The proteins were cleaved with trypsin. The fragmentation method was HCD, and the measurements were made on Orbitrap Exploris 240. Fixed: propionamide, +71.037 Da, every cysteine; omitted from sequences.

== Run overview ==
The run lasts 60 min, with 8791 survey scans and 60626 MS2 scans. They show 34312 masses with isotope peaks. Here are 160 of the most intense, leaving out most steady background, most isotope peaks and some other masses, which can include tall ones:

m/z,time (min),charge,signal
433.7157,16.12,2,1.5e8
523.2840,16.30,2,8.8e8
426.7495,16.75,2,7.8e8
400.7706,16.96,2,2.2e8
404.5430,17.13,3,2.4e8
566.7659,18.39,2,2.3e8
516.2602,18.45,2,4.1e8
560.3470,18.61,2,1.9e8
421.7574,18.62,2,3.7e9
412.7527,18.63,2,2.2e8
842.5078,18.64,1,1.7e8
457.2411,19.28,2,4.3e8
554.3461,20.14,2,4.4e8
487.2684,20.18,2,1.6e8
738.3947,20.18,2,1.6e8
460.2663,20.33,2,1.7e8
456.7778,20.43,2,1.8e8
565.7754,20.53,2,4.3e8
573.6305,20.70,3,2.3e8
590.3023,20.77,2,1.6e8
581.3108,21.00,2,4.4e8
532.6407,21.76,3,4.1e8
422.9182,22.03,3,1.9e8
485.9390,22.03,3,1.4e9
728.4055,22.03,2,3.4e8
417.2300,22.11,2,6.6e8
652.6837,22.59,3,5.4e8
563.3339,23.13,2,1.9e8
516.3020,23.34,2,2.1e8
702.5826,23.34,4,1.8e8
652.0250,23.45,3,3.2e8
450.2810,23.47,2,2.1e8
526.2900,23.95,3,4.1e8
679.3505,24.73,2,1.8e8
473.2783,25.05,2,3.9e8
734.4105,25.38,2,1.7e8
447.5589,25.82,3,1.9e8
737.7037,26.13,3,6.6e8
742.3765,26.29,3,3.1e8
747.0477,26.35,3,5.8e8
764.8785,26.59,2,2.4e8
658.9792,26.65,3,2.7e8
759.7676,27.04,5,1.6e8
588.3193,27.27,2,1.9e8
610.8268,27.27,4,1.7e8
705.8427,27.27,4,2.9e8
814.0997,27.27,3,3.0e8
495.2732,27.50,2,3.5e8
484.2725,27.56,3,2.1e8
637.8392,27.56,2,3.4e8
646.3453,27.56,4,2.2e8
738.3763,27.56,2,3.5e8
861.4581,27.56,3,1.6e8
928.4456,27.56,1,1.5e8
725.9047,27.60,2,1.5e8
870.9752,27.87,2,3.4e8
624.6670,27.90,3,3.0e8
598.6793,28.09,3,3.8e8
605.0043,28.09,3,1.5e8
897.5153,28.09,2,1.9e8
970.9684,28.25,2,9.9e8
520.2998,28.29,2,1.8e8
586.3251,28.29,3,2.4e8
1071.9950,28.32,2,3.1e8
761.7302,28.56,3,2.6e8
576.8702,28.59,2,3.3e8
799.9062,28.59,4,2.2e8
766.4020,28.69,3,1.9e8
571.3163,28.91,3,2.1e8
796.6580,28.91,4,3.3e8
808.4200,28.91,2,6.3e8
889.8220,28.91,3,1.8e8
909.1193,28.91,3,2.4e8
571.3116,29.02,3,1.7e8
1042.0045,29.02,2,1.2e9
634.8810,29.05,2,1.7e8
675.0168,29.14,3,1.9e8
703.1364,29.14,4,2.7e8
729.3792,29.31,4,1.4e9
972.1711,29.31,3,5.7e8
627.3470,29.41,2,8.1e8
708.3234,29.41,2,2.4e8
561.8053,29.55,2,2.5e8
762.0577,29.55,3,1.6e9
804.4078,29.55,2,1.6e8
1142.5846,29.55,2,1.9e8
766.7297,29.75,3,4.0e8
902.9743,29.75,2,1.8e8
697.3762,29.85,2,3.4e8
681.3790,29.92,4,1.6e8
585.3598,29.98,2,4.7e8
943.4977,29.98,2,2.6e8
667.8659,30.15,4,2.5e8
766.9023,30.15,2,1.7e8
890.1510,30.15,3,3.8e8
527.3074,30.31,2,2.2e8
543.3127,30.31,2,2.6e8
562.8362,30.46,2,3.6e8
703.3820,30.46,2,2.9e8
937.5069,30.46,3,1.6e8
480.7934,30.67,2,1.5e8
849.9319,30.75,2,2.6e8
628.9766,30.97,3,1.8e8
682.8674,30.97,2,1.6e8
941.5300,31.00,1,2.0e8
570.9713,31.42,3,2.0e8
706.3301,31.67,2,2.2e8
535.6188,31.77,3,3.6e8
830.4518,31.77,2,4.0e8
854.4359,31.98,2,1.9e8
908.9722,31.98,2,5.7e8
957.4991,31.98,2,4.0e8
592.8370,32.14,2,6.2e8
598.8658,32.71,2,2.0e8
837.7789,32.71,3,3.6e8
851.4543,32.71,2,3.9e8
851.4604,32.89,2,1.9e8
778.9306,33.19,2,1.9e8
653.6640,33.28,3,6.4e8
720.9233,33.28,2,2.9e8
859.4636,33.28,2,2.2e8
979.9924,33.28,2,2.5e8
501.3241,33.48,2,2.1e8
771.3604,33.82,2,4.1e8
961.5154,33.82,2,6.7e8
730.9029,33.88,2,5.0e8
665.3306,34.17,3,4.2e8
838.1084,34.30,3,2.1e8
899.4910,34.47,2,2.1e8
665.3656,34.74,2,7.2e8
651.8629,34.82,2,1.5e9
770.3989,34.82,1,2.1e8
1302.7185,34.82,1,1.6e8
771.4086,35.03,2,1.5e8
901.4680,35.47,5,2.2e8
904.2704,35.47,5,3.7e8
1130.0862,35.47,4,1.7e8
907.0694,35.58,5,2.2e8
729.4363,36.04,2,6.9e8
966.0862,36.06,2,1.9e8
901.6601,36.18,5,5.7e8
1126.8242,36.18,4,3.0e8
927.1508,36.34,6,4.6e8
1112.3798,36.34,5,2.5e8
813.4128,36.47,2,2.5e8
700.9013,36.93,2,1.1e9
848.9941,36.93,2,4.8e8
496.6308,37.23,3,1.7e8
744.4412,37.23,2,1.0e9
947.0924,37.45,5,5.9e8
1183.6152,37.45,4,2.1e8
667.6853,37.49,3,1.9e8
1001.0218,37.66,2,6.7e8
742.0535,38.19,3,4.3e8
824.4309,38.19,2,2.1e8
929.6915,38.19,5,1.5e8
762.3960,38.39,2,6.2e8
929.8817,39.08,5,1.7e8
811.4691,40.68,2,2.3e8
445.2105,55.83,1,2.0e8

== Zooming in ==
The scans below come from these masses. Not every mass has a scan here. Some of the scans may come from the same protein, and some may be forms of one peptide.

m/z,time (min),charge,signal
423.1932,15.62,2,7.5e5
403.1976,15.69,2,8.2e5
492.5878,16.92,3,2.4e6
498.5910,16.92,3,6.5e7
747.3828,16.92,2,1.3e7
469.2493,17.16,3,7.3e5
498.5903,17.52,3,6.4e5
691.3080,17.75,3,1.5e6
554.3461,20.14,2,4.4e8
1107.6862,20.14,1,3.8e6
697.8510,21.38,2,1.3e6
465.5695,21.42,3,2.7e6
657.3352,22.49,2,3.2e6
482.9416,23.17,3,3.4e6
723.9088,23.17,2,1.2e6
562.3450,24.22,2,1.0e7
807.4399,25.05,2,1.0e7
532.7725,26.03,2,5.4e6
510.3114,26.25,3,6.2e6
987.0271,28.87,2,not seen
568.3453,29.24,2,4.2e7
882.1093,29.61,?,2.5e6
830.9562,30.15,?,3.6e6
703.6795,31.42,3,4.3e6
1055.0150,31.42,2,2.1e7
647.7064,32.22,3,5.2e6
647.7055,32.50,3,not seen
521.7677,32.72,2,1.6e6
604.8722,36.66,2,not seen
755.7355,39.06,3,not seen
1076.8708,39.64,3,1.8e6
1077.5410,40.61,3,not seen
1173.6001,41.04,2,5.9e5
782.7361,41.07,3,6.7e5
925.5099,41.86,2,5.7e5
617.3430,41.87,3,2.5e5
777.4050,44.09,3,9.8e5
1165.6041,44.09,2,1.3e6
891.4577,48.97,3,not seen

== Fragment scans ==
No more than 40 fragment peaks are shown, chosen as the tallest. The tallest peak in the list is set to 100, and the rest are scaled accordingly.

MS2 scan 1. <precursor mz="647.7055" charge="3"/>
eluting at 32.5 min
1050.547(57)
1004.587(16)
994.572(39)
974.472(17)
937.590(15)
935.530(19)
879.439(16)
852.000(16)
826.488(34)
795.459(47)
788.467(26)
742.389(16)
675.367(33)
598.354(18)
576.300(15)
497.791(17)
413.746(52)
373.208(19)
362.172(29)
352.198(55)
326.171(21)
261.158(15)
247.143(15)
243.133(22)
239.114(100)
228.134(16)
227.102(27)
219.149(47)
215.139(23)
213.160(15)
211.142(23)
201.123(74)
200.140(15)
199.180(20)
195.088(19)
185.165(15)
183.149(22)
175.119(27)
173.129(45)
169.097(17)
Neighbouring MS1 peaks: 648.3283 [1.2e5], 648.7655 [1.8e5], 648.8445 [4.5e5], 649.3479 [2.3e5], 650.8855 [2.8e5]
Peak annotations: 239.11 -> b2+ | 352.20 -> b3+ | 795.46 -> y14++ | 326.17 -> internal PEV | 852.00 -> y15++ | 1004.59 -> y9+
Suggested sequence: THIPEVFLSKILDSTLK
Assignment confidence: uncertain

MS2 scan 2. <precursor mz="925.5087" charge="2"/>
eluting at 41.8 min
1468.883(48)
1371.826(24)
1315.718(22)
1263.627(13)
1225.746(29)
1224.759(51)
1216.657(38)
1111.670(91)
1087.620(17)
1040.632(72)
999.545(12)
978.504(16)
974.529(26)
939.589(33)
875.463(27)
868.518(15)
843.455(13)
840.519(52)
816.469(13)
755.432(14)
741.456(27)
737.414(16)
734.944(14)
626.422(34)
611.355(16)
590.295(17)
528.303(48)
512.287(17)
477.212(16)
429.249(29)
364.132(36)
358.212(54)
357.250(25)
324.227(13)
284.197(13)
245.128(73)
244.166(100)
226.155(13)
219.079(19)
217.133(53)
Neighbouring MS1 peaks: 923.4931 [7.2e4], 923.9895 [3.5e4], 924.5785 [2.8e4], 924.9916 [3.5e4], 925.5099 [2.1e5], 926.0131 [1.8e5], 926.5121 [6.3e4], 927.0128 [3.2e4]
Peak annotations: 244.17 -> y2+ | 1111.67 -> y11+ | 245.13 -> internal PF | 1040.63 -> y10+ | 358.21 -> internal PFL | 217.13 -> internal PF-CO | 840.52 -> y8+ | 1224.76 -> y12+ | 1468.88 -> y14+ | 364.13 -> b3-H2O+ | 626.42 -> y6+ | 939.59 -> y9+ | 429.25 -> internal PFLA | 741.46 -> y7+ | 357.25 -> y3+ | 1371.83 -> y13+ | 219.08 -> b2+ | 734.94 -> y14++ | 324.23 -> internal LLP | 816.47 -> y15++ | 226.16 -> y2-H2O+
Suggested sequence: MSYPFLATVVDGVLLPK
Assignment confidence: secure

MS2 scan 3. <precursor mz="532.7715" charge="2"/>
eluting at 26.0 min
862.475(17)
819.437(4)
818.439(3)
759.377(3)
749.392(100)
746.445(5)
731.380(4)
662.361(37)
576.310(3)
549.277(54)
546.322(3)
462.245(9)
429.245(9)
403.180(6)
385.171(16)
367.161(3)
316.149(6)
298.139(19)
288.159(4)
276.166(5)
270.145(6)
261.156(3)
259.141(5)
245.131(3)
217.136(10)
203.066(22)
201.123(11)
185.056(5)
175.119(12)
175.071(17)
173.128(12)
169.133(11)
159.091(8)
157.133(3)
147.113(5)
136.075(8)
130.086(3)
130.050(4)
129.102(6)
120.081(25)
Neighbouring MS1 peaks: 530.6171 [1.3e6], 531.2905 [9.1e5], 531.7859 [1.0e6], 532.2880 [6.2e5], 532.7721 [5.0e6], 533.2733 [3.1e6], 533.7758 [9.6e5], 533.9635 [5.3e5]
Peak annotations: 749.39 -> y6+ | 549.28 -> y4+ | 662.36 -> y5+ | 203.07 -> b2+ | 298.14 -> b3-H2O+ | 862.48 -> y7+ | 175.07 -> a2+ | 385.17 -> b4-H2O+ | 175.12 -> y1+ | 173.13 -> internal SL-CO | 201.12 -> internal SL | 462.25 -> y3+ | 159.09 -> Imm-W | 403.18 -> b4+ | 316.15 -> b3+ | 185.06 -> b2-H2O+ | 276.17 -> y2+ | 259.14 -> y2-NH3+ | 731.38 -> y6-H2O+
Suggested sequence: DSLSISWTR
Assignment confidence: secure

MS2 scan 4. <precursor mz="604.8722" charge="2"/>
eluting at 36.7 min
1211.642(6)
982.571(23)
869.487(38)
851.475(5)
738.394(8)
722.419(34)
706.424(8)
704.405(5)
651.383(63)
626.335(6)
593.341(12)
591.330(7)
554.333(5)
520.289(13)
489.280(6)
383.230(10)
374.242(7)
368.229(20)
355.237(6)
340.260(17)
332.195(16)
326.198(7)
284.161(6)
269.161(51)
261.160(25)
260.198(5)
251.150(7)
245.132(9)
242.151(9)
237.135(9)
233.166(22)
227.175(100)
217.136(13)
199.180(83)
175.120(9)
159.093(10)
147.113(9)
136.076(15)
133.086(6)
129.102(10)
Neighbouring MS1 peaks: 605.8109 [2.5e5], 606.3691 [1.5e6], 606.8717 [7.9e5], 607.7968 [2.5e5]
Peak annotations: 227.18 -> b2+ | 199.18 -> a2+ | 651.38 -> y6+ | 269.16 -> y2+ | 869.49 -> y8+ | 722.42 -> y7+ | 261.16 -> internal LF | 982.57 -> y9+ | 233.17 -> internal LF-CO | 368.23 -> y3+ | 340.26 -> b3+ | 332.20 -> internal LFA | 520.29 -> internal PSVVH | 383.23 -> internal PSVV | 237.14 -> internal VH | 326.20 -> y6++ | 374.24 -> internal LLF | 251.15 -> y2-H2O+ | 284.16 -> internal PSV | 851.48 -> y8-H2O+ | 704.41 -> y7-H2O+ | 554.33 -> y5+
Suggested sequence: LLLFAPSVVHL
Assignment confidence: secure

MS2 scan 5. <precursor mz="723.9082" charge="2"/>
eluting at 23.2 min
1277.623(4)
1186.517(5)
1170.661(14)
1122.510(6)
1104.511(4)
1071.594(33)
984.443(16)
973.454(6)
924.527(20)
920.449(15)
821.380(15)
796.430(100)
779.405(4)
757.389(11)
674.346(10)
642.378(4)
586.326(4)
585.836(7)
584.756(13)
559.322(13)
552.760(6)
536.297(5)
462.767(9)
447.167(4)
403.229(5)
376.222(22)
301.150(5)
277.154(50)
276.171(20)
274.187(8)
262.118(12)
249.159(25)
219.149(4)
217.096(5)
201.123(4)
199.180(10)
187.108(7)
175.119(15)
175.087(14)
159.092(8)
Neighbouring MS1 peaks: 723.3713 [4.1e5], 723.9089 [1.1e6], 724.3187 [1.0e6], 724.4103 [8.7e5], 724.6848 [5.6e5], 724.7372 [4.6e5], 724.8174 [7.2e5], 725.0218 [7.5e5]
Peak annotations: 796.43 -> y7+ | 277.15 -> b2+ | 1071.59 -> y9+ | 249.16 -> a2+ | 376.22 -> b3+ | 924.53 -> y8+ | 276.17 -> internal FK | 1170.66 -> y10+ | 462.77 -> y8++ | 585.84 -> y10++ | 301.15 -> y3+ | 536.30 -> y9++ | 642.38 -> y11++ | 779.41 -> y7-NH3+
Suggested sequence: YLVFKPLREPGQ
Assignment confidence: secure

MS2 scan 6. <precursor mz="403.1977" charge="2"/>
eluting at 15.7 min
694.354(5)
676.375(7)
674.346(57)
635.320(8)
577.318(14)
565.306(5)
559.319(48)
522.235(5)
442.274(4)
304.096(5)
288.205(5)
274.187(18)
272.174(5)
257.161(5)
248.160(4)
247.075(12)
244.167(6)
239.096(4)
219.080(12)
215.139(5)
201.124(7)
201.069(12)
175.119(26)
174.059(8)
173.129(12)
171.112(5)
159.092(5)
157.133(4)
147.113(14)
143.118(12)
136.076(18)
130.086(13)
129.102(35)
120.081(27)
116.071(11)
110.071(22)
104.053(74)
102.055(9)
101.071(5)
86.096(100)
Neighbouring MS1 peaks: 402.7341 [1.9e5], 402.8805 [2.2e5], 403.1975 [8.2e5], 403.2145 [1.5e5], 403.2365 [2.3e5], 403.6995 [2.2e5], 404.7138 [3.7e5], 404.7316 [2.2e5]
Peak annotations: 104.05 -> Imm-M | 674.35 -> y6+ | 559.32 -> y5+ | 175.12 -> y1+ | 274.19 -> y2+ | 219.08 -> a2+ | 247.08 -> b2+ | 102.06 -> Imm-E | 257.16 -> y2-NH3+ | 304.10 -> b3+
Suggested sequence: MDGVEVR
Assignment confidence: secure

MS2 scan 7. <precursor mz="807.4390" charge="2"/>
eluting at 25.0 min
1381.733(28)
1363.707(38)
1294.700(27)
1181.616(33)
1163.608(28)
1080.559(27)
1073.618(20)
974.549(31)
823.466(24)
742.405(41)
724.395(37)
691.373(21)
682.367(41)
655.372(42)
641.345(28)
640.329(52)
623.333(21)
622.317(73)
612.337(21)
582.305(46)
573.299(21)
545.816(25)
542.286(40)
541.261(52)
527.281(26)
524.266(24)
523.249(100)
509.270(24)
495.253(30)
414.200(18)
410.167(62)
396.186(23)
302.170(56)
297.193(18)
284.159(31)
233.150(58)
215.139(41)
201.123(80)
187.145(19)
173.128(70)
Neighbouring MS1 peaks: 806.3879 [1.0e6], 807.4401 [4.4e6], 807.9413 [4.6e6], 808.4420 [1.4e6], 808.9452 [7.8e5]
Peak annotations: 523.25 -> b6-H2O+ | 201.12 -> internal LS | 622.32 -> b7-H2O+ | 173.13 -> internal LS-CO | 410.17 -> b5-H2O+ | 233.15 -> y2+ | 302.17 -> y3-H2O+ | 640.33 -> b7+ | 541.26 -> b6+ | 582.31 -> b12-H2O++ | 682.37 -> b14-H2O++ | 215.14 -> y2-H2O+ | 1181.62 -> b12+ | 974.55 -> y9+ | 1381.73 -> b14+ | 1163.61 -> b12-H2O+ | 1080.56 -> b11+ | 1294.70 -> b13+ | 527.28 -> internal PSQTL | 691.37 -> b14++ | 612.34 -> a7+ | 1073.62 -> y10+ | 414.20 -> internal PSQT
Suggested sequence: ESGPGLVKPSQTLSLT
Assignment confidence: probable

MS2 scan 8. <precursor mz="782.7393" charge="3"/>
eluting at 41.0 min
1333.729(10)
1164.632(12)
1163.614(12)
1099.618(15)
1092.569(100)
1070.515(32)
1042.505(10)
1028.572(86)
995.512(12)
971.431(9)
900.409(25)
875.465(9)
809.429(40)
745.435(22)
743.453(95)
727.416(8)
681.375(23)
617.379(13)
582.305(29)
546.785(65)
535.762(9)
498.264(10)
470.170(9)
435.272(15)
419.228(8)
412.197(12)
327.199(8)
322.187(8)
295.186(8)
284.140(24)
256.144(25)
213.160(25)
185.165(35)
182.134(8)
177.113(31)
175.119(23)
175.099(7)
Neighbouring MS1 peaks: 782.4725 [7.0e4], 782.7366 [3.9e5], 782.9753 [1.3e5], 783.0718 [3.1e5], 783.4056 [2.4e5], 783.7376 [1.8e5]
Peak annotations: 1092.57 -> y8+ | 1028.57 -> y8-CH4SO+ | 546.79 -> y8++ | 809.43 -> y6+ | 185.17 -> a2+ | 1070.52 -> b10+ | 582.31 -> y4+ | 256.14 -> internal PW-CO | 213.16 -> b2+ | 900.41 -> b8+ | 284.14 -> internal PW | 681.38 -> y5+ | 175.12 -> y1+ | 745.44 -> y6-CH4SO+ | 435.27 -> y3+ | 617.38 -> y5-CH4SO+ | 412.20 -> internal PWQ | 1163.61 -> y9+ | 995.51 -> y7+ | 1333.73 -> y11+ | 498.26 -> y7++ | 322.19 -> y2+
Suggested sequence: IVEGWDAELGLAPWQVM(+15.99)IFR
Assignment confidence: secure

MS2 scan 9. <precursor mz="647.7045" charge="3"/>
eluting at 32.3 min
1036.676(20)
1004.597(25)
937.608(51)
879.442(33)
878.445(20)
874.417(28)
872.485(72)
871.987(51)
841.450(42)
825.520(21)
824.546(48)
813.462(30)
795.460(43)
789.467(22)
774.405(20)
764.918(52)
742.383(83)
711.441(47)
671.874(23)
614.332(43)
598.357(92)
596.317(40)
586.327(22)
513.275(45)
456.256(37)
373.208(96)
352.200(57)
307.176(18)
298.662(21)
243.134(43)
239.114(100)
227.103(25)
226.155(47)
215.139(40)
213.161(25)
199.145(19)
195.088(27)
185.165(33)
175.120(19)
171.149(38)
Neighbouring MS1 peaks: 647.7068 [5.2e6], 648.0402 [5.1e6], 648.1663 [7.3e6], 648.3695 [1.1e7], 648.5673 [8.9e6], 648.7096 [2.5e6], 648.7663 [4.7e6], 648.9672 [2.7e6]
Peak annotations: 239.11 -> b2+ | 352.20 -> b3+ | 795.46 -> y14++ | 841.45 -> b15++ | 1004.60 -> y9+ | 789.47 -> y7+
Suggested sequence: THIPEVFLSKILDSTLK
Assignment confidence: probable
Probably co-isolated: RVAEGTQVLELPFKGDDITMVLILPKPEK (5+), giving 373.21 -> y3+ | 456.26 -> b4+ | 513.28 -> b5+ | 598.36 -> y5+ | 711.44 -> y6+ | 742.38 -> b7+ | 937.61 -> y8+ | 1036.68 -> y9+

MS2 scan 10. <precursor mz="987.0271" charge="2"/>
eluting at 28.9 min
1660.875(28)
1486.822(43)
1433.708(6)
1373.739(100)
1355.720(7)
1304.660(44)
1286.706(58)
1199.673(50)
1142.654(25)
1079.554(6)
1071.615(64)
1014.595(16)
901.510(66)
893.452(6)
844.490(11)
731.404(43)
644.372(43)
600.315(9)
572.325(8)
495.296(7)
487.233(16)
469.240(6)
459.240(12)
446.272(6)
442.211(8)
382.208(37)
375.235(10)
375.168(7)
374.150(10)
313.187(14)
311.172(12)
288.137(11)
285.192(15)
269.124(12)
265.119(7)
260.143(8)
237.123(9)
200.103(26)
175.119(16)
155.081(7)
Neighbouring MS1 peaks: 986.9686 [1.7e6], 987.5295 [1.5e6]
Peak annotations: 1373.74 -> y15+ | 901.51 -> y9+ | 1071.62 -> y11+ | 1286.71 -> y14+ | 1199.67 -> y13+ | 1486.82 -> y16+ | 644.37 -> y6+ | 731.40 -> y7+ | 1660.88 -> y17+ | 200.10 -> b3+ | 1142.65 -> y12+ | 487.23 -> b5+ | 1014.60 -> y10+ | 175.12 -> y1+ | 285.19 -> a4+ | 313.19 -> b4+ | 459.24 -> a5+ | 288.14 -> internal LC | 844.49 -> y8+ | 375.24 -> y3+ | 600.32 -> b6+ | 260.14 -> internal LC-CO | 572.33 -> a6+ | 375.17 -> internal CLS | 1355.72 -> y15-H2O+ | 446.27 -> y4+
Suggested sequence: AGALCLSSGAGLGLSPTASLR
Assignment confidence: secure
Probably co-isolated: TYFGAEPQSVNFLEASGR (2+), giving 265.12 -> b2+ | 893.45 -> y8+ | 1079.55 -> y10+ | 1304.66 -> y12+ | 1433.71 -> y13+

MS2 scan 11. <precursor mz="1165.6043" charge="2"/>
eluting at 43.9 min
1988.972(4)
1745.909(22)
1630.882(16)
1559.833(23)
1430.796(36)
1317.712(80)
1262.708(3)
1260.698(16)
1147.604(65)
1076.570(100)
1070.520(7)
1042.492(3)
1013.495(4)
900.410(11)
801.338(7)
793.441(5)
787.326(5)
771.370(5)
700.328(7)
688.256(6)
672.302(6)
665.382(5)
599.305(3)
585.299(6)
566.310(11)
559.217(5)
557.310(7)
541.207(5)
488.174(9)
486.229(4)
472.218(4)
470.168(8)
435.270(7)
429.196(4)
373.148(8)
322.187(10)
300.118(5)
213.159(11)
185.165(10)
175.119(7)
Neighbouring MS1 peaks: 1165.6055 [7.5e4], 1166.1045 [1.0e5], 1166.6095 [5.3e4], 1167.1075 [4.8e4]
Relative to scan 8, the neutral mass is about 16.00 Da lighter. The peaks in common include scan 8's b2+, b8+, b10+, y1+, y2+ and y3+. Moved by the same mass: scan 8's y4+ to 566.31, y5+ to 665.38, y6+ to 793.44, y8+ to 1076.57, y9+ to 1147.60.
Peak annotations: 1076.57 -> y8+ | 1317.71 -> y11+ | 1147.60 -> y9+ | 1430.80 -> y12+ | 1559.83 -> y13+ | 1745.91 -> y15+ | 1260.70 -> y10+ | 1630.88 -> y14+ | 566.31 -> y4+ | 213.16 -> b2+ | 900.41 -> b8+ | 185.17 -> a2+ | 322.19 -> y2+ | 488.17 -> internal EGWD | 373.15 -> internal EGW | 1070.52 -> b10+ | 175.12 -> y1+ | 435.27 -> y3+ | 557.31 -> a5+ | 700.33 -> b6+ | 585.30 -> b5+ | 665.38 -> y5+ | 771.37 -> b7+ | 793.44 -> y6+ | 1988.97 -> y17+ | 1013.50 -> b9+ | 429.20 -> internal DAEL | 472.22 -> internal VEGW
Suggested sequence: IVEGWDAELGLAPWQVMIFR
Assignment confidence: secure

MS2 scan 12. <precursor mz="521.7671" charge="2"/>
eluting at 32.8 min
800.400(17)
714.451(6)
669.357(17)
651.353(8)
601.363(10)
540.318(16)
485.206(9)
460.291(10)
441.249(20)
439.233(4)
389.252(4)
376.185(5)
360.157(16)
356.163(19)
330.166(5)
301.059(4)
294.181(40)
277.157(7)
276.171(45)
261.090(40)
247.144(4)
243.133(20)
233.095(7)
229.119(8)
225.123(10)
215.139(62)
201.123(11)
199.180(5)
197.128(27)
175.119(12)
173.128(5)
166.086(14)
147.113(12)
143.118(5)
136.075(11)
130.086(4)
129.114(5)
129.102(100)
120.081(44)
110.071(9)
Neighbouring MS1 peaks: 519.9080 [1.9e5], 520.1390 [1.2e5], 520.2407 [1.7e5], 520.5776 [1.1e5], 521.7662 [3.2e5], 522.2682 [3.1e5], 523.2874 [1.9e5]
Peak annotations: 215.14 -> a2+ | 276.17 -> y2-H2O+ | 120.08 -> Imm-F | 294.18 -> y2+ | 261.09 -> internal ME | 441.25 -> y3+ | 243.13 -> b2+ | 356.16 -> b3-H2O+ | 669.36 -> y5+ | 800.40 -> y6+ | 540.32 -> y4+ | 360.16 -> internal MEV | 166.09 -> y1+ | 201.12 -> internal EV-CO | 225.12 -> b2-H2O+ | 485.21 -> b4-H2O+ | 651.35 -> y5-H2O+ | 229.12 -> internal EV | 233.10 -> internal ME-CO | 277.16 -> y2-NH3+ | 376.19 -> internal EVF | 247.14 -> internal VF
Suggested sequence: ELMEVFKF
Assignment confidence: secure

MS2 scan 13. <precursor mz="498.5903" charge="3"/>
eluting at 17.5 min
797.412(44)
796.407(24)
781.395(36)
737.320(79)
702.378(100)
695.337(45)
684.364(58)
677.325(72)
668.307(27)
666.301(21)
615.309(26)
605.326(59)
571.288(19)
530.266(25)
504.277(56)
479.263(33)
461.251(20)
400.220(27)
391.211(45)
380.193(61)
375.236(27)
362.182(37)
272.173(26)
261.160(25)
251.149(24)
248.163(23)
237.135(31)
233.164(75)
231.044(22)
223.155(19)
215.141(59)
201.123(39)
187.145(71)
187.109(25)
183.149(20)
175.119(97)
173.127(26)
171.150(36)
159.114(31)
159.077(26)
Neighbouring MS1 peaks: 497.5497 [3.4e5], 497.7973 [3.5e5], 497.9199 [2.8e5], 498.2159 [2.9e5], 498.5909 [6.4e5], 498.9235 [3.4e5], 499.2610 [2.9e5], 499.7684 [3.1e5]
Peak annotations: 702.38 -> y6+ | 175.12 -> y1+ | 677.33 -> b6-H2O+ | 380.19 -> b3+ | 605.33 -> y5+ | 215.14 -> a2+ | 684.36 -> y6-H2O+ | 504.28 -> y4+ | 695.34 -> b6+ | 391.21 -> y7-H2O++ | 201.12 -> internal TV | 362.18 -> b3-H2O+ | 479.26 -> b4+ | 237.14 -> internal HV | 159.11 -> internal VS-CO | 400.22 -> y7++ | 375.24 -> y3+ | 173.13 -> internal TV-CO | 187.11 -> internal VS | 251.15 -> internal IH | 461.25 -> b4-H2O+ | 223.16 -> internal IH-CO
Suggested sequence: EIHVSEPPTETVR
Assignment confidence: secure

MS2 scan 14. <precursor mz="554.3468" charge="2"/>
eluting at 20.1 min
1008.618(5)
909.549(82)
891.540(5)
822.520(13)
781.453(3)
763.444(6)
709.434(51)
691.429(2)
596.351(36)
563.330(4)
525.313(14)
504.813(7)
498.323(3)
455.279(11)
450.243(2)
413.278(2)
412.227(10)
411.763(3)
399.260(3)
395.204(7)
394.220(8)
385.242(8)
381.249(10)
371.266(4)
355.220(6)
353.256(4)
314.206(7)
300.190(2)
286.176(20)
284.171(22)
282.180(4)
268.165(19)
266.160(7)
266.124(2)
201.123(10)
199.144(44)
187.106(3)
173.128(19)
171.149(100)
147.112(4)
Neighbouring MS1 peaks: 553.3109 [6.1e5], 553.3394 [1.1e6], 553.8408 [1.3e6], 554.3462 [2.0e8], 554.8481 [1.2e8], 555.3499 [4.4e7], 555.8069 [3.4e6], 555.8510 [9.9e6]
Peak annotations: 171.15 -> a2+ | 909.55 -> y8+ | 709.43 -> y6+ | 199.14 -> b2+ | 596.35 -> y5+ | 284.17 -> y2+ | 286.18 -> b3+ | 268.17 -> b3-H2O+ | 173.13 -> internal SI-CO | 525.31 -> y4+ | 822.52 -> y7+ | 455.28 -> y8++ | 412.23 -> y3+ | 201.12 -> internal SI | 381.25 -> b4-H2O+ | 385.24 -> internal SILA | 394.22 -> y3-H2O+ | 395.20 -> y3-NH3+ | 314.21 -> internal SIL | 504.81 -> y9++ | 266.16 -> y2-H2O+ | 355.22 -> y6++ | 1008.62 -> y9+ | 891.54 -> y8-H2O+ | 147.11 -> y1+ | 282.18 -> internal VSI-H2O | 371.27 -> a4+ | 187.11 -> internal VS | 399.26 -> b4+ | 411.76 -> y7++ | 450.24 -> internal AIQH | 300.19 -> internal VSI | 413.28 -> internal VSIL | 266.12 -> internal QH
Suggested sequence: VVSILAIQHK
Assignment confidence: secure

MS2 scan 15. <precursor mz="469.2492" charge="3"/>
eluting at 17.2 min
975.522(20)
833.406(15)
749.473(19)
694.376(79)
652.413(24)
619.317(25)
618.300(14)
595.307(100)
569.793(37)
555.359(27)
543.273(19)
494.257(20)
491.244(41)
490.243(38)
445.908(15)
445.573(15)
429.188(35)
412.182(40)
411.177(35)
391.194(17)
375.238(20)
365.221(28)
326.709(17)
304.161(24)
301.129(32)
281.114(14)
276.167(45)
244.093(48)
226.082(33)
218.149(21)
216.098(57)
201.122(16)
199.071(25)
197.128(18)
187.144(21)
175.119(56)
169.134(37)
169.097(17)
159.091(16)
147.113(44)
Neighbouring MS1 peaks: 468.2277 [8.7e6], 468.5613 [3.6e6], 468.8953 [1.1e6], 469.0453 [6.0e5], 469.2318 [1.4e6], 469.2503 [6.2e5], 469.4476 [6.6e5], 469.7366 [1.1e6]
Peak annotations: 147.11 -> y1+ | 569.79 -> y9++ | 619.32 -> y10++ | 169.10 -> b2+ | 445.91 -> y11+++ 13C | 445.57 -> y11+++
Suggested sequence: APVYAGYRPHFK
Assignment confidence: favoured

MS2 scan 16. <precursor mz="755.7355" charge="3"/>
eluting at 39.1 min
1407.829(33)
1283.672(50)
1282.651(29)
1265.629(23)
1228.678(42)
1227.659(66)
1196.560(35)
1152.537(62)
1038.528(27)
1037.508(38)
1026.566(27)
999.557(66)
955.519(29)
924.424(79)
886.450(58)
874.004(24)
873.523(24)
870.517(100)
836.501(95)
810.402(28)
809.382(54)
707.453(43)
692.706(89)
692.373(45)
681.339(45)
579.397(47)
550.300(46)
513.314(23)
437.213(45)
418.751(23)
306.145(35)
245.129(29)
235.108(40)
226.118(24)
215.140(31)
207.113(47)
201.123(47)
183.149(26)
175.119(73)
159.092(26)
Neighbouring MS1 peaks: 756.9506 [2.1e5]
Peak annotations: 836.50 -> b7+ | 924.42 -> y7+ | 175.12 -> y1+ | 1227.66 -> b10+ | 999.56 -> b8+ | 1152.54 -> y9+ | 809.38 -> y6+ | 579.40 -> b5+ | 550.30 -> y4+ | 437.21 -> y3+ | 681.34 -> y5+ | 707.45 -> b6+ | 1037.51 -> y8+ | 1265.63 -> y10+ | 418.75 -> b7++
Suggested sequence: RPVLIQEYLDIDQMIFDR selected as M+1
Assignment confidence: probable

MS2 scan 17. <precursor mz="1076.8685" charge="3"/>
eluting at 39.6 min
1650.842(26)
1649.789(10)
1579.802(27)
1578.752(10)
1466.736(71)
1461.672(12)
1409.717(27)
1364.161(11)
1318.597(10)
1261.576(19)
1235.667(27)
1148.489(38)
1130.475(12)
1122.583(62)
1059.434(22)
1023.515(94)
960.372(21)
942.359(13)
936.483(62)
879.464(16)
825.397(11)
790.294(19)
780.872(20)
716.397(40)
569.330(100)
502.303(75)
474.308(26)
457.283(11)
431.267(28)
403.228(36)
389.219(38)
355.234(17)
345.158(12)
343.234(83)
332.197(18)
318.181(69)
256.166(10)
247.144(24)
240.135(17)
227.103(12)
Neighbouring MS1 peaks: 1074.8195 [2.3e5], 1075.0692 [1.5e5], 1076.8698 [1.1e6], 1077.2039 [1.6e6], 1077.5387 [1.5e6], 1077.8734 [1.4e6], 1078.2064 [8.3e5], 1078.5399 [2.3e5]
Peak annotations: 569.33 -> y5+ | 1023.52 -> y9+ | 343.23 -> y3+ | 502.30 -> b5+ | 1466.74 -> y13+ | 318.18 -> b3+ | 936.48 -> y8+ | 1122.58 -> y10+ | 716.40 -> y6+ | 431.27 -> b4+ | 1409.72 -> y12+ | 1235.67 -> y11+ | 474.31 -> a5+ | 1650.84 -> y15+ | 247.14 -> b2+ | 332.20 -> internal FAL | 879.46 -> y7+ | 1461.67 -> b15-H2O+ | 345.16 -> internal LGC | 227.10 -> internal PE | 1364.16 -> y26++ | 256.17 -> internal ALA | 1578.75 -> b16+ | 1649.79 -> b17+
Suggested sequence: VFALAPGCGTTSDSTVALGCLVSGYFPEPVK
Assignment confidence: secure

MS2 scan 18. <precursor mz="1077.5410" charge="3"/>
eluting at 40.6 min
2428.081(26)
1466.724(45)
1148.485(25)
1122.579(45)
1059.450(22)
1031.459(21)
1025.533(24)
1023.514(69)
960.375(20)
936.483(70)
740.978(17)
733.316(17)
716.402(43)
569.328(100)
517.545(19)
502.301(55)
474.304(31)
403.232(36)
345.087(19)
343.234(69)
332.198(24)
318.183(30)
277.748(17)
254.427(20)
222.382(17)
Peak annotations: 569.33 -> y5+ | 936.48 -> y8+ | 1023.51 -> y9+ | 343.23 -> y3+ | 502.30 -> b5+ | 1122.58 -> y10+ | 1466.72 -> y13+ | 716.40 -> y6+ | 403.23 -> internal FALA | 474.30 -> a5+ | 318.18 -> b3+ | 332.20 -> internal FAL
Suggested sequence: VFALAPGCGTTSDSTVALGCLVSGYFPEPVK selected as M+2
Assignment confidence: probable

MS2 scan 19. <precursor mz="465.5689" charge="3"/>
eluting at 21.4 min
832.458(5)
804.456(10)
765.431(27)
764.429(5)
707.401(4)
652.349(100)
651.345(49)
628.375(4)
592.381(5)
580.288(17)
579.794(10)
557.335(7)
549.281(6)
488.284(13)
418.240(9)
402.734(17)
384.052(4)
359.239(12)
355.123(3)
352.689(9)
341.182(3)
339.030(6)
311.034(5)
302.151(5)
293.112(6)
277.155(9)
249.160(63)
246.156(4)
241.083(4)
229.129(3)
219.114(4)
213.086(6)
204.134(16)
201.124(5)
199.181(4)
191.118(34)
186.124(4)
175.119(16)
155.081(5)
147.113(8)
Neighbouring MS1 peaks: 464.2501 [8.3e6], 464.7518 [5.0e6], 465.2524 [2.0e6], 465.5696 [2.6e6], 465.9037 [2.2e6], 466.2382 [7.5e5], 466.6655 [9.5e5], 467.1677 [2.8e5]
Peak annotations: 191.12 -> a2+ | 402.73 -> y7++ | 580.29 -> y10-NH3++ | 204.13 -> y2+ | 804.46 -> y7+ | 579.79 -> y10-H2O++ | 147.11 -> y1+ | 592.38 -> y5+ | 186.12 -> y2-H2O+ | 707.40 -> y6+ | 219.11 -> b2+ | 341.18 -> internal PDK
Suggested sequence: AFQEDPDKFLGK
Assignment confidence: secure

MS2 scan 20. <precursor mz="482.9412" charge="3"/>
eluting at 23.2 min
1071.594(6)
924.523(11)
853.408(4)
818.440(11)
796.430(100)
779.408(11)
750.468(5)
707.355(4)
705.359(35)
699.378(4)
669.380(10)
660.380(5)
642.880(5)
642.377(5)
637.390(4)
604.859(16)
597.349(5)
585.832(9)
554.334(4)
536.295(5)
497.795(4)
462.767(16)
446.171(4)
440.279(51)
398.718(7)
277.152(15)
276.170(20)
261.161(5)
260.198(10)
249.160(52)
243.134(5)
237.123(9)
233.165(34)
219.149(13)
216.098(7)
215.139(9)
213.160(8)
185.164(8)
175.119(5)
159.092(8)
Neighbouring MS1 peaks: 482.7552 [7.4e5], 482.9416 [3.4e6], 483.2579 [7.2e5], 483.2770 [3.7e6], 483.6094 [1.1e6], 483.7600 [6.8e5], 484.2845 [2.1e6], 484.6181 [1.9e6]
Same neutral mass as scan 5, in a different charge state and at about the same time. The peaks in common include that scan's b2+, y7+, y8+, y8++, y9+, y9++, y10++ and y11++.
Peak annotations: 796.43 -> y7+ | 249.16 -> a2+ | 276.17 -> internal FK | 462.77 -> y8++ | 277.15 -> b2+ | 779.41 -> y7-NH3+ | 924.52 -> y8+ | 585.83 -> y10++ | 185.16 -> internal LV-CO | 213.16 -> internal LV | 398.72 -> y7++ | 1071.59 -> y9+ | 642.88 -> y11++ 13C | 642.38 -> y11++ | 536.30 -> y9++ | 699.38 -> y6+
Suggested sequence: YLVFKPLREPGQ
Assignment confidence: secure

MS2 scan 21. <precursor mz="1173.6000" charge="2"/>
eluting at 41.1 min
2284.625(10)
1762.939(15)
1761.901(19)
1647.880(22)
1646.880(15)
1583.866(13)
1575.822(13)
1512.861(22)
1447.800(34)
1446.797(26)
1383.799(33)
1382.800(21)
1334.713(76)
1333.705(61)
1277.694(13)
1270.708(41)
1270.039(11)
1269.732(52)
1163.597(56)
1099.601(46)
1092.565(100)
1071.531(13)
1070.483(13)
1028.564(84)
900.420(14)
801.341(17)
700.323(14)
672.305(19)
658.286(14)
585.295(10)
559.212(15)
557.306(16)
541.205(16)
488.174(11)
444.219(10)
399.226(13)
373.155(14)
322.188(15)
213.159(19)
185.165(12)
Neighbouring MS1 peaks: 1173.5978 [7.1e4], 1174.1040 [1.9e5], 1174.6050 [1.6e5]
Same neutral mass as scan 8, at another charge and at about the same time. Recurring here: that scan's b2+, b8+, y2+, y8+, y9+ and y11+.
Peak annotations: 1092.57 -> y8+ | 1028.56 -> y8-CH4SO+ | 1334.71 -> y11+ 13C | 1333.71 -> y11+ | 1163.60 -> y9+ | 1099.60 -> y9-CH4SO+ | 1447.80 -> y12+ 13C | 1383.80 -> y12-CH4SO+ 13C | 1446.80 -> y12+ | 1647.88 -> y14+ 13C | 1382.80 -> y12-CH4SO+ | 1761.90 -> y15+ | 213.16 -> b2+ | 557.31 -> a5+ | 1646.88 -> y14+ | 322.19 -> y2+ | 700.32 -> b6+ | 900.42 -> b8+ | 1575.82 -> y13+ | 399.23 -> b4+ | 185.17 -> a2+ | 488.17 -> internal EGWD | 585.30 -> b5+
Suggested sequence: IVEGWDAELGLAPWQVM(+15.99)IFR
Assignment confidence: secure

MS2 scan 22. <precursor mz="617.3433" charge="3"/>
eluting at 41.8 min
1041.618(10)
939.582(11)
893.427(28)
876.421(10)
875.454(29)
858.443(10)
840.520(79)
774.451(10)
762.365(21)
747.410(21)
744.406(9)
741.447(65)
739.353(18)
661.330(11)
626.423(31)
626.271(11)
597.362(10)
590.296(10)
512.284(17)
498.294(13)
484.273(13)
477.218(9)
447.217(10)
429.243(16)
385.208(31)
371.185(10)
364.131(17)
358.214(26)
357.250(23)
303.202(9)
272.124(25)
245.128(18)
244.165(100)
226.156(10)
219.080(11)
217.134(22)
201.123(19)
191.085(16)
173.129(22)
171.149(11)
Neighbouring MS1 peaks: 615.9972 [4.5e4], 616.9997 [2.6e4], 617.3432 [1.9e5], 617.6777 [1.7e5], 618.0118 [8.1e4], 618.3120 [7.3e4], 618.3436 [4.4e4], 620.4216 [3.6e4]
The same neutral mass as scan 2, at another charge and at about the same time. Shared peaks include that scan's b2+, y2+, y3+, y6+, y7+, y8+ and y9+.
Peak annotations: 244.17 -> y2+ | 840.52 -> y8+ | 741.45 -> y7+ | 626.42 -> y6+ | 385.21 -> internal DGVL | 893.43 -> b8-H2O+ | 358.21 -> internal PFL | 272.12 -> internal VDG | 357.25 -> y3+ | 217.13 -> internal PF-CO | 173.13 -> internal TV-CO | 201.12 -> internal TV | 739.35 -> b6+ | 245.13 -> internal PF | 364.13 -> b3-H2O+ | 191.09 -> a2+ | 219.08 -> b2+ | 626.27 -> b5+ | 939.58 -> y9+ | 226.16 -> y2-H2O+
Suggested sequence: MSYPFLATVVDGVLLPK
Assignment confidence: secure

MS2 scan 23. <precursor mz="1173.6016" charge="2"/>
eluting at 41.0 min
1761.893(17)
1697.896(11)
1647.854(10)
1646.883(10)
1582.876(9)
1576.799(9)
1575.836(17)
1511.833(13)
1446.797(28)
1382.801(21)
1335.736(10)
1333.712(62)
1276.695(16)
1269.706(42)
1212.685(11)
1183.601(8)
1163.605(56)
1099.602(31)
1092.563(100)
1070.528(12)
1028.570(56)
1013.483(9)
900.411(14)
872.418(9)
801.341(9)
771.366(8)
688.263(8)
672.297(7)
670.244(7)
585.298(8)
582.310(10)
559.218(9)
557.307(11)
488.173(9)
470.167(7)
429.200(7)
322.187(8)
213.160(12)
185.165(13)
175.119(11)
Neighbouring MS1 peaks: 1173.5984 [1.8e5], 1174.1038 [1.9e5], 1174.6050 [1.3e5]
Same precursor as scan 21 and at about the same time. The peaks in common include that scan's y2+, y8+, y9+, y11+, y12+, y13+, y14+ and y15+.
Peak annotations: 1092.56 -> y8+ | 1333.71 -> y11+ | 1028.57 -> y8-CH4SO+ | 1163.61 -> y9+ | 1269.71 -> y11-CH4SO+ | 1099.60 -> y9-CH4SO+ | 1446.80 -> y12+ | 1382.80 -> y12-CH4SO+ | 1575.84 -> y13+ | 1761.89 -> y15+ | 1276.70 -> y10+ | 900.41 -> b8+ | 185.17 -> a2+ | 1511.83 -> y13-CH4SO+ | 1070.53 -> b10+ | 213.16 -> b2+ | 1212.69 -> y10-CH4SO+ | 1697.90 -> y15-CH4SO+ | 175.12 -> y1+ | 557.31 -> a5+ | 582.31 -> y4+ | 1646.88 -> y14+ | 1582.88 -> y14-CH4SO+ | 1013.48 -> b9+ | 872.42 -> a8+ | 585.30 -> b5+ | 322.19 -> y2+ | 1183.60 -> b11+ | 771.37 -> b7+ | 429.20 -> internal DAEL
Suggested sequence: IVEGWDAELGLAPWQVM(+15.99)IFR
Assignment confidence: secure

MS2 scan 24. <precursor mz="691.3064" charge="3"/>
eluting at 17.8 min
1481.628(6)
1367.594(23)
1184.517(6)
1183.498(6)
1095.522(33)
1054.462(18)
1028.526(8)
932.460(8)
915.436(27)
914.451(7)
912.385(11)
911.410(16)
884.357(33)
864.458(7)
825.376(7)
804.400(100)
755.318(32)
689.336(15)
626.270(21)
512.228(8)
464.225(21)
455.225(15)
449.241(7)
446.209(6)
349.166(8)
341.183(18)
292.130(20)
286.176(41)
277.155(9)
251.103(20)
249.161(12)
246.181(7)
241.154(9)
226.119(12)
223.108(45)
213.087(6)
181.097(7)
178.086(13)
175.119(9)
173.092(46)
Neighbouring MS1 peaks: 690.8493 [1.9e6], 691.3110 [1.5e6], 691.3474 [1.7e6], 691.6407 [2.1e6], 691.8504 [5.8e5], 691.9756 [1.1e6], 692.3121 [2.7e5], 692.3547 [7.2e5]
Peak annotations: 223.11 -> a2+ | 884.36 -> y6+ | 755.32 -> y5+ | 1367.59 -> y11+ | 626.27 -> y4+ | 251.10 -> b2+ | 341.18 -> internal PDK | 1054.46 -> y8+ | 911.41 -> y15++ | 455.23 -> internal PDKN | 175.12 -> y1+ | 512.23 -> y3+ | 349.17 -> y2+ | 1183.50 -> y9+ | 1481.63 -> y12+
Suggested sequence: YSPDKNPSEGLEENYCR
Assignment confidence: secure

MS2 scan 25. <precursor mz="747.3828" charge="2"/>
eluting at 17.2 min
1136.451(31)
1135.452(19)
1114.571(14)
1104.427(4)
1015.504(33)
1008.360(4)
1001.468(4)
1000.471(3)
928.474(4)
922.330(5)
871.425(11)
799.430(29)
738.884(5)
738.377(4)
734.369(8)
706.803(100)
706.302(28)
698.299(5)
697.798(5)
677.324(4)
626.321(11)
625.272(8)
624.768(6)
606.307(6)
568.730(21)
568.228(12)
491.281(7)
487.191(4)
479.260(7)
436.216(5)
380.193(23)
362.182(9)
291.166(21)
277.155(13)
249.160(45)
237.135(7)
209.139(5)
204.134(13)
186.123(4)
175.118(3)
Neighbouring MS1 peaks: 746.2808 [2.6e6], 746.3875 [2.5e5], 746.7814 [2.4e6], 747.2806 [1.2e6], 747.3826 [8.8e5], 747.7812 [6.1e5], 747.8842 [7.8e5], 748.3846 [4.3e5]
The same neutral mass as scan 13, at another charge and at about the same time. Shared peaks include scan 13's b3+, b4+ and y1+.
Peak annotations: 1015.50 -> y9+ | 799.43 -> y7+ | 380.19 -> b3+ | 1114.57 -> y10+ | 871.43 -> b8-H2O+ | 626.32 -> y11++ | 362.18 -> b3-H2O+ | 479.26 -> b4+ | 436.22 -> b8-H2O++ | 738.88 -> precursor-H2O++ 13C | 928.47 -> y8+ | 738.38 -> precursor-H2O++ | 677.32 -> b6-H2O+ | 175.12 -> y1+
Suggested sequence: EIHVSEPPTETVR
Assignment confidence: secure

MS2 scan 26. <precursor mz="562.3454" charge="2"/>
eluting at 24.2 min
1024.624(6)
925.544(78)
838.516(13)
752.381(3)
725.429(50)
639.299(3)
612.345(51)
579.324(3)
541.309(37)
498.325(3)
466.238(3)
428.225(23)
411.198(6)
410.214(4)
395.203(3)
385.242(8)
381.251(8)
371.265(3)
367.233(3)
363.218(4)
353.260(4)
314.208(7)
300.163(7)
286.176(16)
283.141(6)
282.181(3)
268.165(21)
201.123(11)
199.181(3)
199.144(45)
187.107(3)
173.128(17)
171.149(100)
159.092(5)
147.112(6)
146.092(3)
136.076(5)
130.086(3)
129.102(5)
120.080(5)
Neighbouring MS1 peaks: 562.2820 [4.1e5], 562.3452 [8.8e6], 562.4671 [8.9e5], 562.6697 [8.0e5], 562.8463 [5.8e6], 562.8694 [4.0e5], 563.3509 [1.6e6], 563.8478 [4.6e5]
Relative to scan 14, the neutral mass is about 16.00 Da heavier. Shared peaks include scan 14's b2+, b3+ and y1+. Shifted by that mass: scan 14's y2+ to 300.16, y3+ to 428.23, y4+ to 541.31, y5+ to 612.35, y6+ to 725.43.
Peak annotations: 171.15 -> a2+ | 925.54 -> y8+ | 612.35 -> y5+ | 725.43 -> y6+ | 199.14 -> b2+ | 541.31 -> y4+ | 428.23 -> y3+ | 268.17 -> b3-H2O+ | 173.13 -> internal SI-CO | 286.18 -> b3+ | 838.52 -> y7+ | 201.12 -> internal SI | 385.24 -> internal SILA | 381.25 -> b4-H2O+ | 314.21 -> internal SIL | 300.16 -> y2+ | 283.14 -> y2-NH3+ | 147.11 -> y1+ | 411.20 -> y3-NH3+ | 129.10 -> y1-H2O+ | 410.21 -> y3-H2O+ | 363.22 -> y6++ | 187.11 -> internal VS | 395.20 -> internal IQH(+15.99) | 466.24 -> internal AIQH(+15.99) | 130.09 -> y1-NH3+
Suggested sequence: VVSILAIQH(+15.99)K
Assignment confidence: probable

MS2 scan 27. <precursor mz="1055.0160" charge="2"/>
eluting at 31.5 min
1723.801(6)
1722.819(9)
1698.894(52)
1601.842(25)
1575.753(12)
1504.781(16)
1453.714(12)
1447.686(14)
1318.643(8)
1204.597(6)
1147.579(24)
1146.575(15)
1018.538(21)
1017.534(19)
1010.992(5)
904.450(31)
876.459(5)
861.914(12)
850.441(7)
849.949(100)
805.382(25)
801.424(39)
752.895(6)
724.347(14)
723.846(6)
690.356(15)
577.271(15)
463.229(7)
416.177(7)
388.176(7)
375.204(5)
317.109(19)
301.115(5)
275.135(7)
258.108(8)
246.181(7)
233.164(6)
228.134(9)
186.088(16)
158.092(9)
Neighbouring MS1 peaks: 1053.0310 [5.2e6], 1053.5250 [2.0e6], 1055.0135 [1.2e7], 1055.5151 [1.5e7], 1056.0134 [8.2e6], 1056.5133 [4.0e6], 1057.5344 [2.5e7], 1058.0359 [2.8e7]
Peak annotations: 1018.54 -> b9+ 13C | 1017.53 -> b9+ | 1146.58 -> b10+ | 690.36 -> b6+ | 577.27 -> b5+ | 258.11 -> y3-NH3+ | 275.14 -> y3+ | 463.23 -> b4+
Suggested sequence: LGEYNIEVVEGNEQFINAA
Assignment confidence: probable

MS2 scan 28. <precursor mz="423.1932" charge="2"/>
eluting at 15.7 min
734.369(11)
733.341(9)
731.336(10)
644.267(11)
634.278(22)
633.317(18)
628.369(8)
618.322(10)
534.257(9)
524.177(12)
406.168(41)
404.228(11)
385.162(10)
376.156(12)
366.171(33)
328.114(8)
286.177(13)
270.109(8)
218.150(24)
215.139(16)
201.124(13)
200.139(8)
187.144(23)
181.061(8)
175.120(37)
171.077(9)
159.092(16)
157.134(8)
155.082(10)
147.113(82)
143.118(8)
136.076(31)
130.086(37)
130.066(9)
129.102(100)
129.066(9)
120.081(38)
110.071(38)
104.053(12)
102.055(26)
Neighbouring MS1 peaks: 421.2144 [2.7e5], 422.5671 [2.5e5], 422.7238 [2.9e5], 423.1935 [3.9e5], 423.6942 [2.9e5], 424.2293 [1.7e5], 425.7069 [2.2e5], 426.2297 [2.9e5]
Peak annotations: 129.10 -> y1-H2O+ | 147.11 -> y1+ | 130.09 -> y1-NH3+ | 366.17 -> y6++ | 218.15 -> y2+ | 634.28 -> y5+ | 159.09 -> Imm-W | 201.12 -> y2-NH3+ | 404.23 -> y3+ | 731.34 -> y6+ | 200.14 -> y2-H2O+ | 328.11 -> internal PDD
Suggested sequence: NPDDWAK
Assignment confidence: secure

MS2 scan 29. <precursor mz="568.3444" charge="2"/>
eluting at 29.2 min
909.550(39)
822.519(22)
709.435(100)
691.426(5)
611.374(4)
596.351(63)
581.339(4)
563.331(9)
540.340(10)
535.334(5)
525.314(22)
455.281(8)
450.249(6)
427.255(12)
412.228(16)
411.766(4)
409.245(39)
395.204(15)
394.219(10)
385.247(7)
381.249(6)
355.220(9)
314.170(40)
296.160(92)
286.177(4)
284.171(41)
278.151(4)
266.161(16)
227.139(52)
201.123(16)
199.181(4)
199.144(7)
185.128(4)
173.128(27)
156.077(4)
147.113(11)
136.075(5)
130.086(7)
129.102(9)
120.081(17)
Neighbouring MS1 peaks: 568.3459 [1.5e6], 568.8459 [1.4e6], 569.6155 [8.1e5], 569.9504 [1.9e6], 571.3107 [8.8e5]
Compared with scan 14, the neutral mass is about 28.00 Da heavier. Shared peaks include scan 14's y4+, y5+, y6+, y6++, y7+, y7++, y8+ and y8++. Shifted by that mass: that scan's b2+ to 227.14, b3+ to 314.17, b4+ to 427.26.
Peak annotations: 709.44 -> y6+ | 296.16 -> b3-H2O+ | 596.35 -> y5+ | 227.14 -> b2+ | 284.17 -> y2+ | 314.17 -> b3+ | 909.55 -> y8+ | 409.25 -> b4-H2O+ | 173.13 -> internal SI-CO | 822.52 -> y7+ | 525.31 -> y4+ | 412.23 -> y3+ | 201.12 -> internal SI | 266.16 -> y2-H2O+ | 395.20 -> y3-NH3+ | 427.26 -> b4+ | 147.11 -> y1+ | 394.22 -> y3-H2O+ | 540.34 -> b5+ | 129.10 -> y1-H2O+ | 355.22 -> y6++ | 455.28 -> y8++ | 199.14 -> a2+ | 385.25 -> internal SILA | 130.09 -> y1-NH3+ | 450.25 -> internal AIQH | 286.18 -> a3+ | 185.13 -> internal LA | 411.77 -> y7++ | 611.37 -> b6+
Suggested sequence: (+27.99)-VVSILAIQHK
Assignment confidence: probable

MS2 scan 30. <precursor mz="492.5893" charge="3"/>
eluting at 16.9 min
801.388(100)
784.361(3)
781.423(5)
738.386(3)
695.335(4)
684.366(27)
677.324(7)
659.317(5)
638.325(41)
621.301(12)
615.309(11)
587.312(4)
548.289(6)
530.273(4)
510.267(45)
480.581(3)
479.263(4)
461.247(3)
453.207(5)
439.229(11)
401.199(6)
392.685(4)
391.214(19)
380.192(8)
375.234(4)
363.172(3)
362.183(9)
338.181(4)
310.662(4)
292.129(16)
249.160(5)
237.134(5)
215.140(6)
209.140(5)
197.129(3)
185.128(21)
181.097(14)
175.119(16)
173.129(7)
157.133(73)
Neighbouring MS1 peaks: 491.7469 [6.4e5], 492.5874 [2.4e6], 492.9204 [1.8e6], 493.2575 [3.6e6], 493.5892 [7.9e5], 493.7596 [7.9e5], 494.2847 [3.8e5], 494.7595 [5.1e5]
Compared with scan 13, this peptide measures about 18.00 Da lighter. Recurring here: scan 13's b3+, b4+, b6+, y1+ and y3+. Moved by the same mass, divided by the ion's charge: that scan's y5+ to 587.31, y6+ to 684.37, y7++ to 391.21.
Peak annotations: 684.37 -> y6+ | 391.21 -> y7++ | 175.12 -> y1+ | 362.18 -> b3-H2O+ | 380.19 -> b3+ | 677.32 -> b6-H2O+ | 215.14 -> a2+ | 781.42 -> y7+ | 453.21 -> internal HVSE | 479.26 -> b4+ | 587.31 -> y5+ | 375.23 -> y3+ | 695.34 -> b6+ | 461.25 -> b4-H2O+
Suggested sequence: EIHVSEPPT(-18.01)ETVR
Assignment confidence: favoured
Not ruled out: EIHVSEPPTE(-18.01)TVR (outside chance)
Positional isomers that this scan does not fully resolve.

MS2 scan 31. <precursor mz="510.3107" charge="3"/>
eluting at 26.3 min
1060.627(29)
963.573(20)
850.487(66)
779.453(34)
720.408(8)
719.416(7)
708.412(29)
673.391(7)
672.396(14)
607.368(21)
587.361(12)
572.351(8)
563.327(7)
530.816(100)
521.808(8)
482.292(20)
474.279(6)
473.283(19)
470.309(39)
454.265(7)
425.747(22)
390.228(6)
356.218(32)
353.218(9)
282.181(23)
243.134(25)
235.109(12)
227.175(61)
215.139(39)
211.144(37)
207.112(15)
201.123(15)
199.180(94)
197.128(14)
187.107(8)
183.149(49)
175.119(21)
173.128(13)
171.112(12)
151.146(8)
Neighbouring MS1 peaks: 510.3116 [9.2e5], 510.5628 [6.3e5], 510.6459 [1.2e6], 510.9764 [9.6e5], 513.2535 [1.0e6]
Peak annotations: 530.82 -> y10++ | 199.18 -> a2+ | 850.49 -> y8+ | 227.18 -> b2+ | 183.15 -> internal IP-CO | 470.31 -> y4+ | 215.14 -> internal LE-CO | 211.14 -> internal IP | 779.45 -> y7+ | 356.22 -> b3+ | 1060.63 -> y10+ | 708.41 -> y6+ | 243.13 -> internal LE | 282.18 -> internal PLA | 425.75 -> y8++ | 607.37 -> y5+ | 175.12 -> y1+ | 963.57 -> y9+ | 482.29 -> y9++ | 473.28 -> y9-H2O++ | 197.13 -> internal PV | 587.36 -> y11++ | 353.22 -> internal PLAA | 521.81 -> y10-H2O++ | 454.27 -> internal PLAAT | 390.23 -> y7++
Suggested sequence: LLEIPLAATHPVVR
Assignment confidence: secure

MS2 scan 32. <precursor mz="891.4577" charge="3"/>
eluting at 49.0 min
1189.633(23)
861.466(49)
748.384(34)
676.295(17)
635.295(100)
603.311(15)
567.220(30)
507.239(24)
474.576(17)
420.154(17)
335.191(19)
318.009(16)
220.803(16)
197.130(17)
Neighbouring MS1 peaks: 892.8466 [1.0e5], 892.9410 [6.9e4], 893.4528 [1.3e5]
Peak annotations: 635.30 -> y7+ | 861.47 -> y9+ | 748.38 -> y8+ | 567.22 -> b5+ | 507.24 -> y5+ | 1189.63 -> y12+ | 335.19 -> y3+ | 420.15 -> b4+ | 603.31 -> internal PFSIAS
Suggested sequence: SNM(+15.99)AFSPFSIASLLTQVLLGAGDSTK selected as M+1
Assignment confidence: probable

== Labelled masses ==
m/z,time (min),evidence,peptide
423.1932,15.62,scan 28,NPDDWAK
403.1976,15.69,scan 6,MDGVEVR
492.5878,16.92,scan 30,EIHVSEPPT(-18.01)ETVR (site uncertain)
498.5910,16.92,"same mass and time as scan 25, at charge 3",EIHVSEPPTETVR
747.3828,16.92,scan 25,EIHVSEPPTETVR
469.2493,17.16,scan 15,APVYAGYRPHFK (uncertain)
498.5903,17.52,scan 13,EIHVSEPPTETVR
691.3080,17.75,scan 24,YSPDKNPSEGLEENYCR
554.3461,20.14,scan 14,VVSILAIQHK
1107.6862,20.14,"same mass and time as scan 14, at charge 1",VVSILAIQHK
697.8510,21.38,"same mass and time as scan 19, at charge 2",AFQEDPDKFLGK
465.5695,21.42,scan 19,AFQEDPDKFLGK
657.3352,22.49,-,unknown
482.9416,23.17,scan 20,YLVFKPLREPGQ
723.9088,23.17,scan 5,YLVFKPLREPGQ
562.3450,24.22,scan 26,VVSILAIQH(+15.99)K
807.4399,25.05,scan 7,ESGPGLVKPSQTLSLT
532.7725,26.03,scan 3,DSLSISWTR
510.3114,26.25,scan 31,LLEIPLAATHPVVR
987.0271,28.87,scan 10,AGALCLSSGAGLGLSPTASLR
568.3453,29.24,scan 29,(+27.99)-VVSILAIQHK
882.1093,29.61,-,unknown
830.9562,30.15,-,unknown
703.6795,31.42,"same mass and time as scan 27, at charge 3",LGEYNIEVVEGNEQFINAA
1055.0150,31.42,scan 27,LGEYNIEVVEGNEQFINAA
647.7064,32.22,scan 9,THIPEVFLSKILDSTLK
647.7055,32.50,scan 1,THIPEVFLSKILDSTLK (uncertain)
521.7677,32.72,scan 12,ELMEVFKF
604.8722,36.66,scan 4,LLLFAPSVVHL
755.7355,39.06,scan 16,RPVLIQEYLDIDQMIFDR selected as M+1
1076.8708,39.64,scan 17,VFALAPGCGTTSDSTVALGCLVSGYFPEPVK
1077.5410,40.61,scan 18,VFALAPGCGTTSDSTVALGCLVSGYFPEPVK selected as M+2
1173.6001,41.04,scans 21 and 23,IVEGWDAELGLAPWQVM(+15.99)IFR
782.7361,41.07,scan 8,IVEGWDAELGLAPWQVM(+15.99)IFR
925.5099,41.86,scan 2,MSYPFLATVVDGVLLPK
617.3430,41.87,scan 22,MSYPFLATVVDGVLLPK
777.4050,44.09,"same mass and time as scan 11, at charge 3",IVEGWDAELGLAPWQVMIFR
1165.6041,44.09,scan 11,IVEGWDAELGLAPWQVMIFR
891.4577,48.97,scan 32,SNM(+15.99)AFSPFSIASLLTQVLLGAGDSTK selected as M+1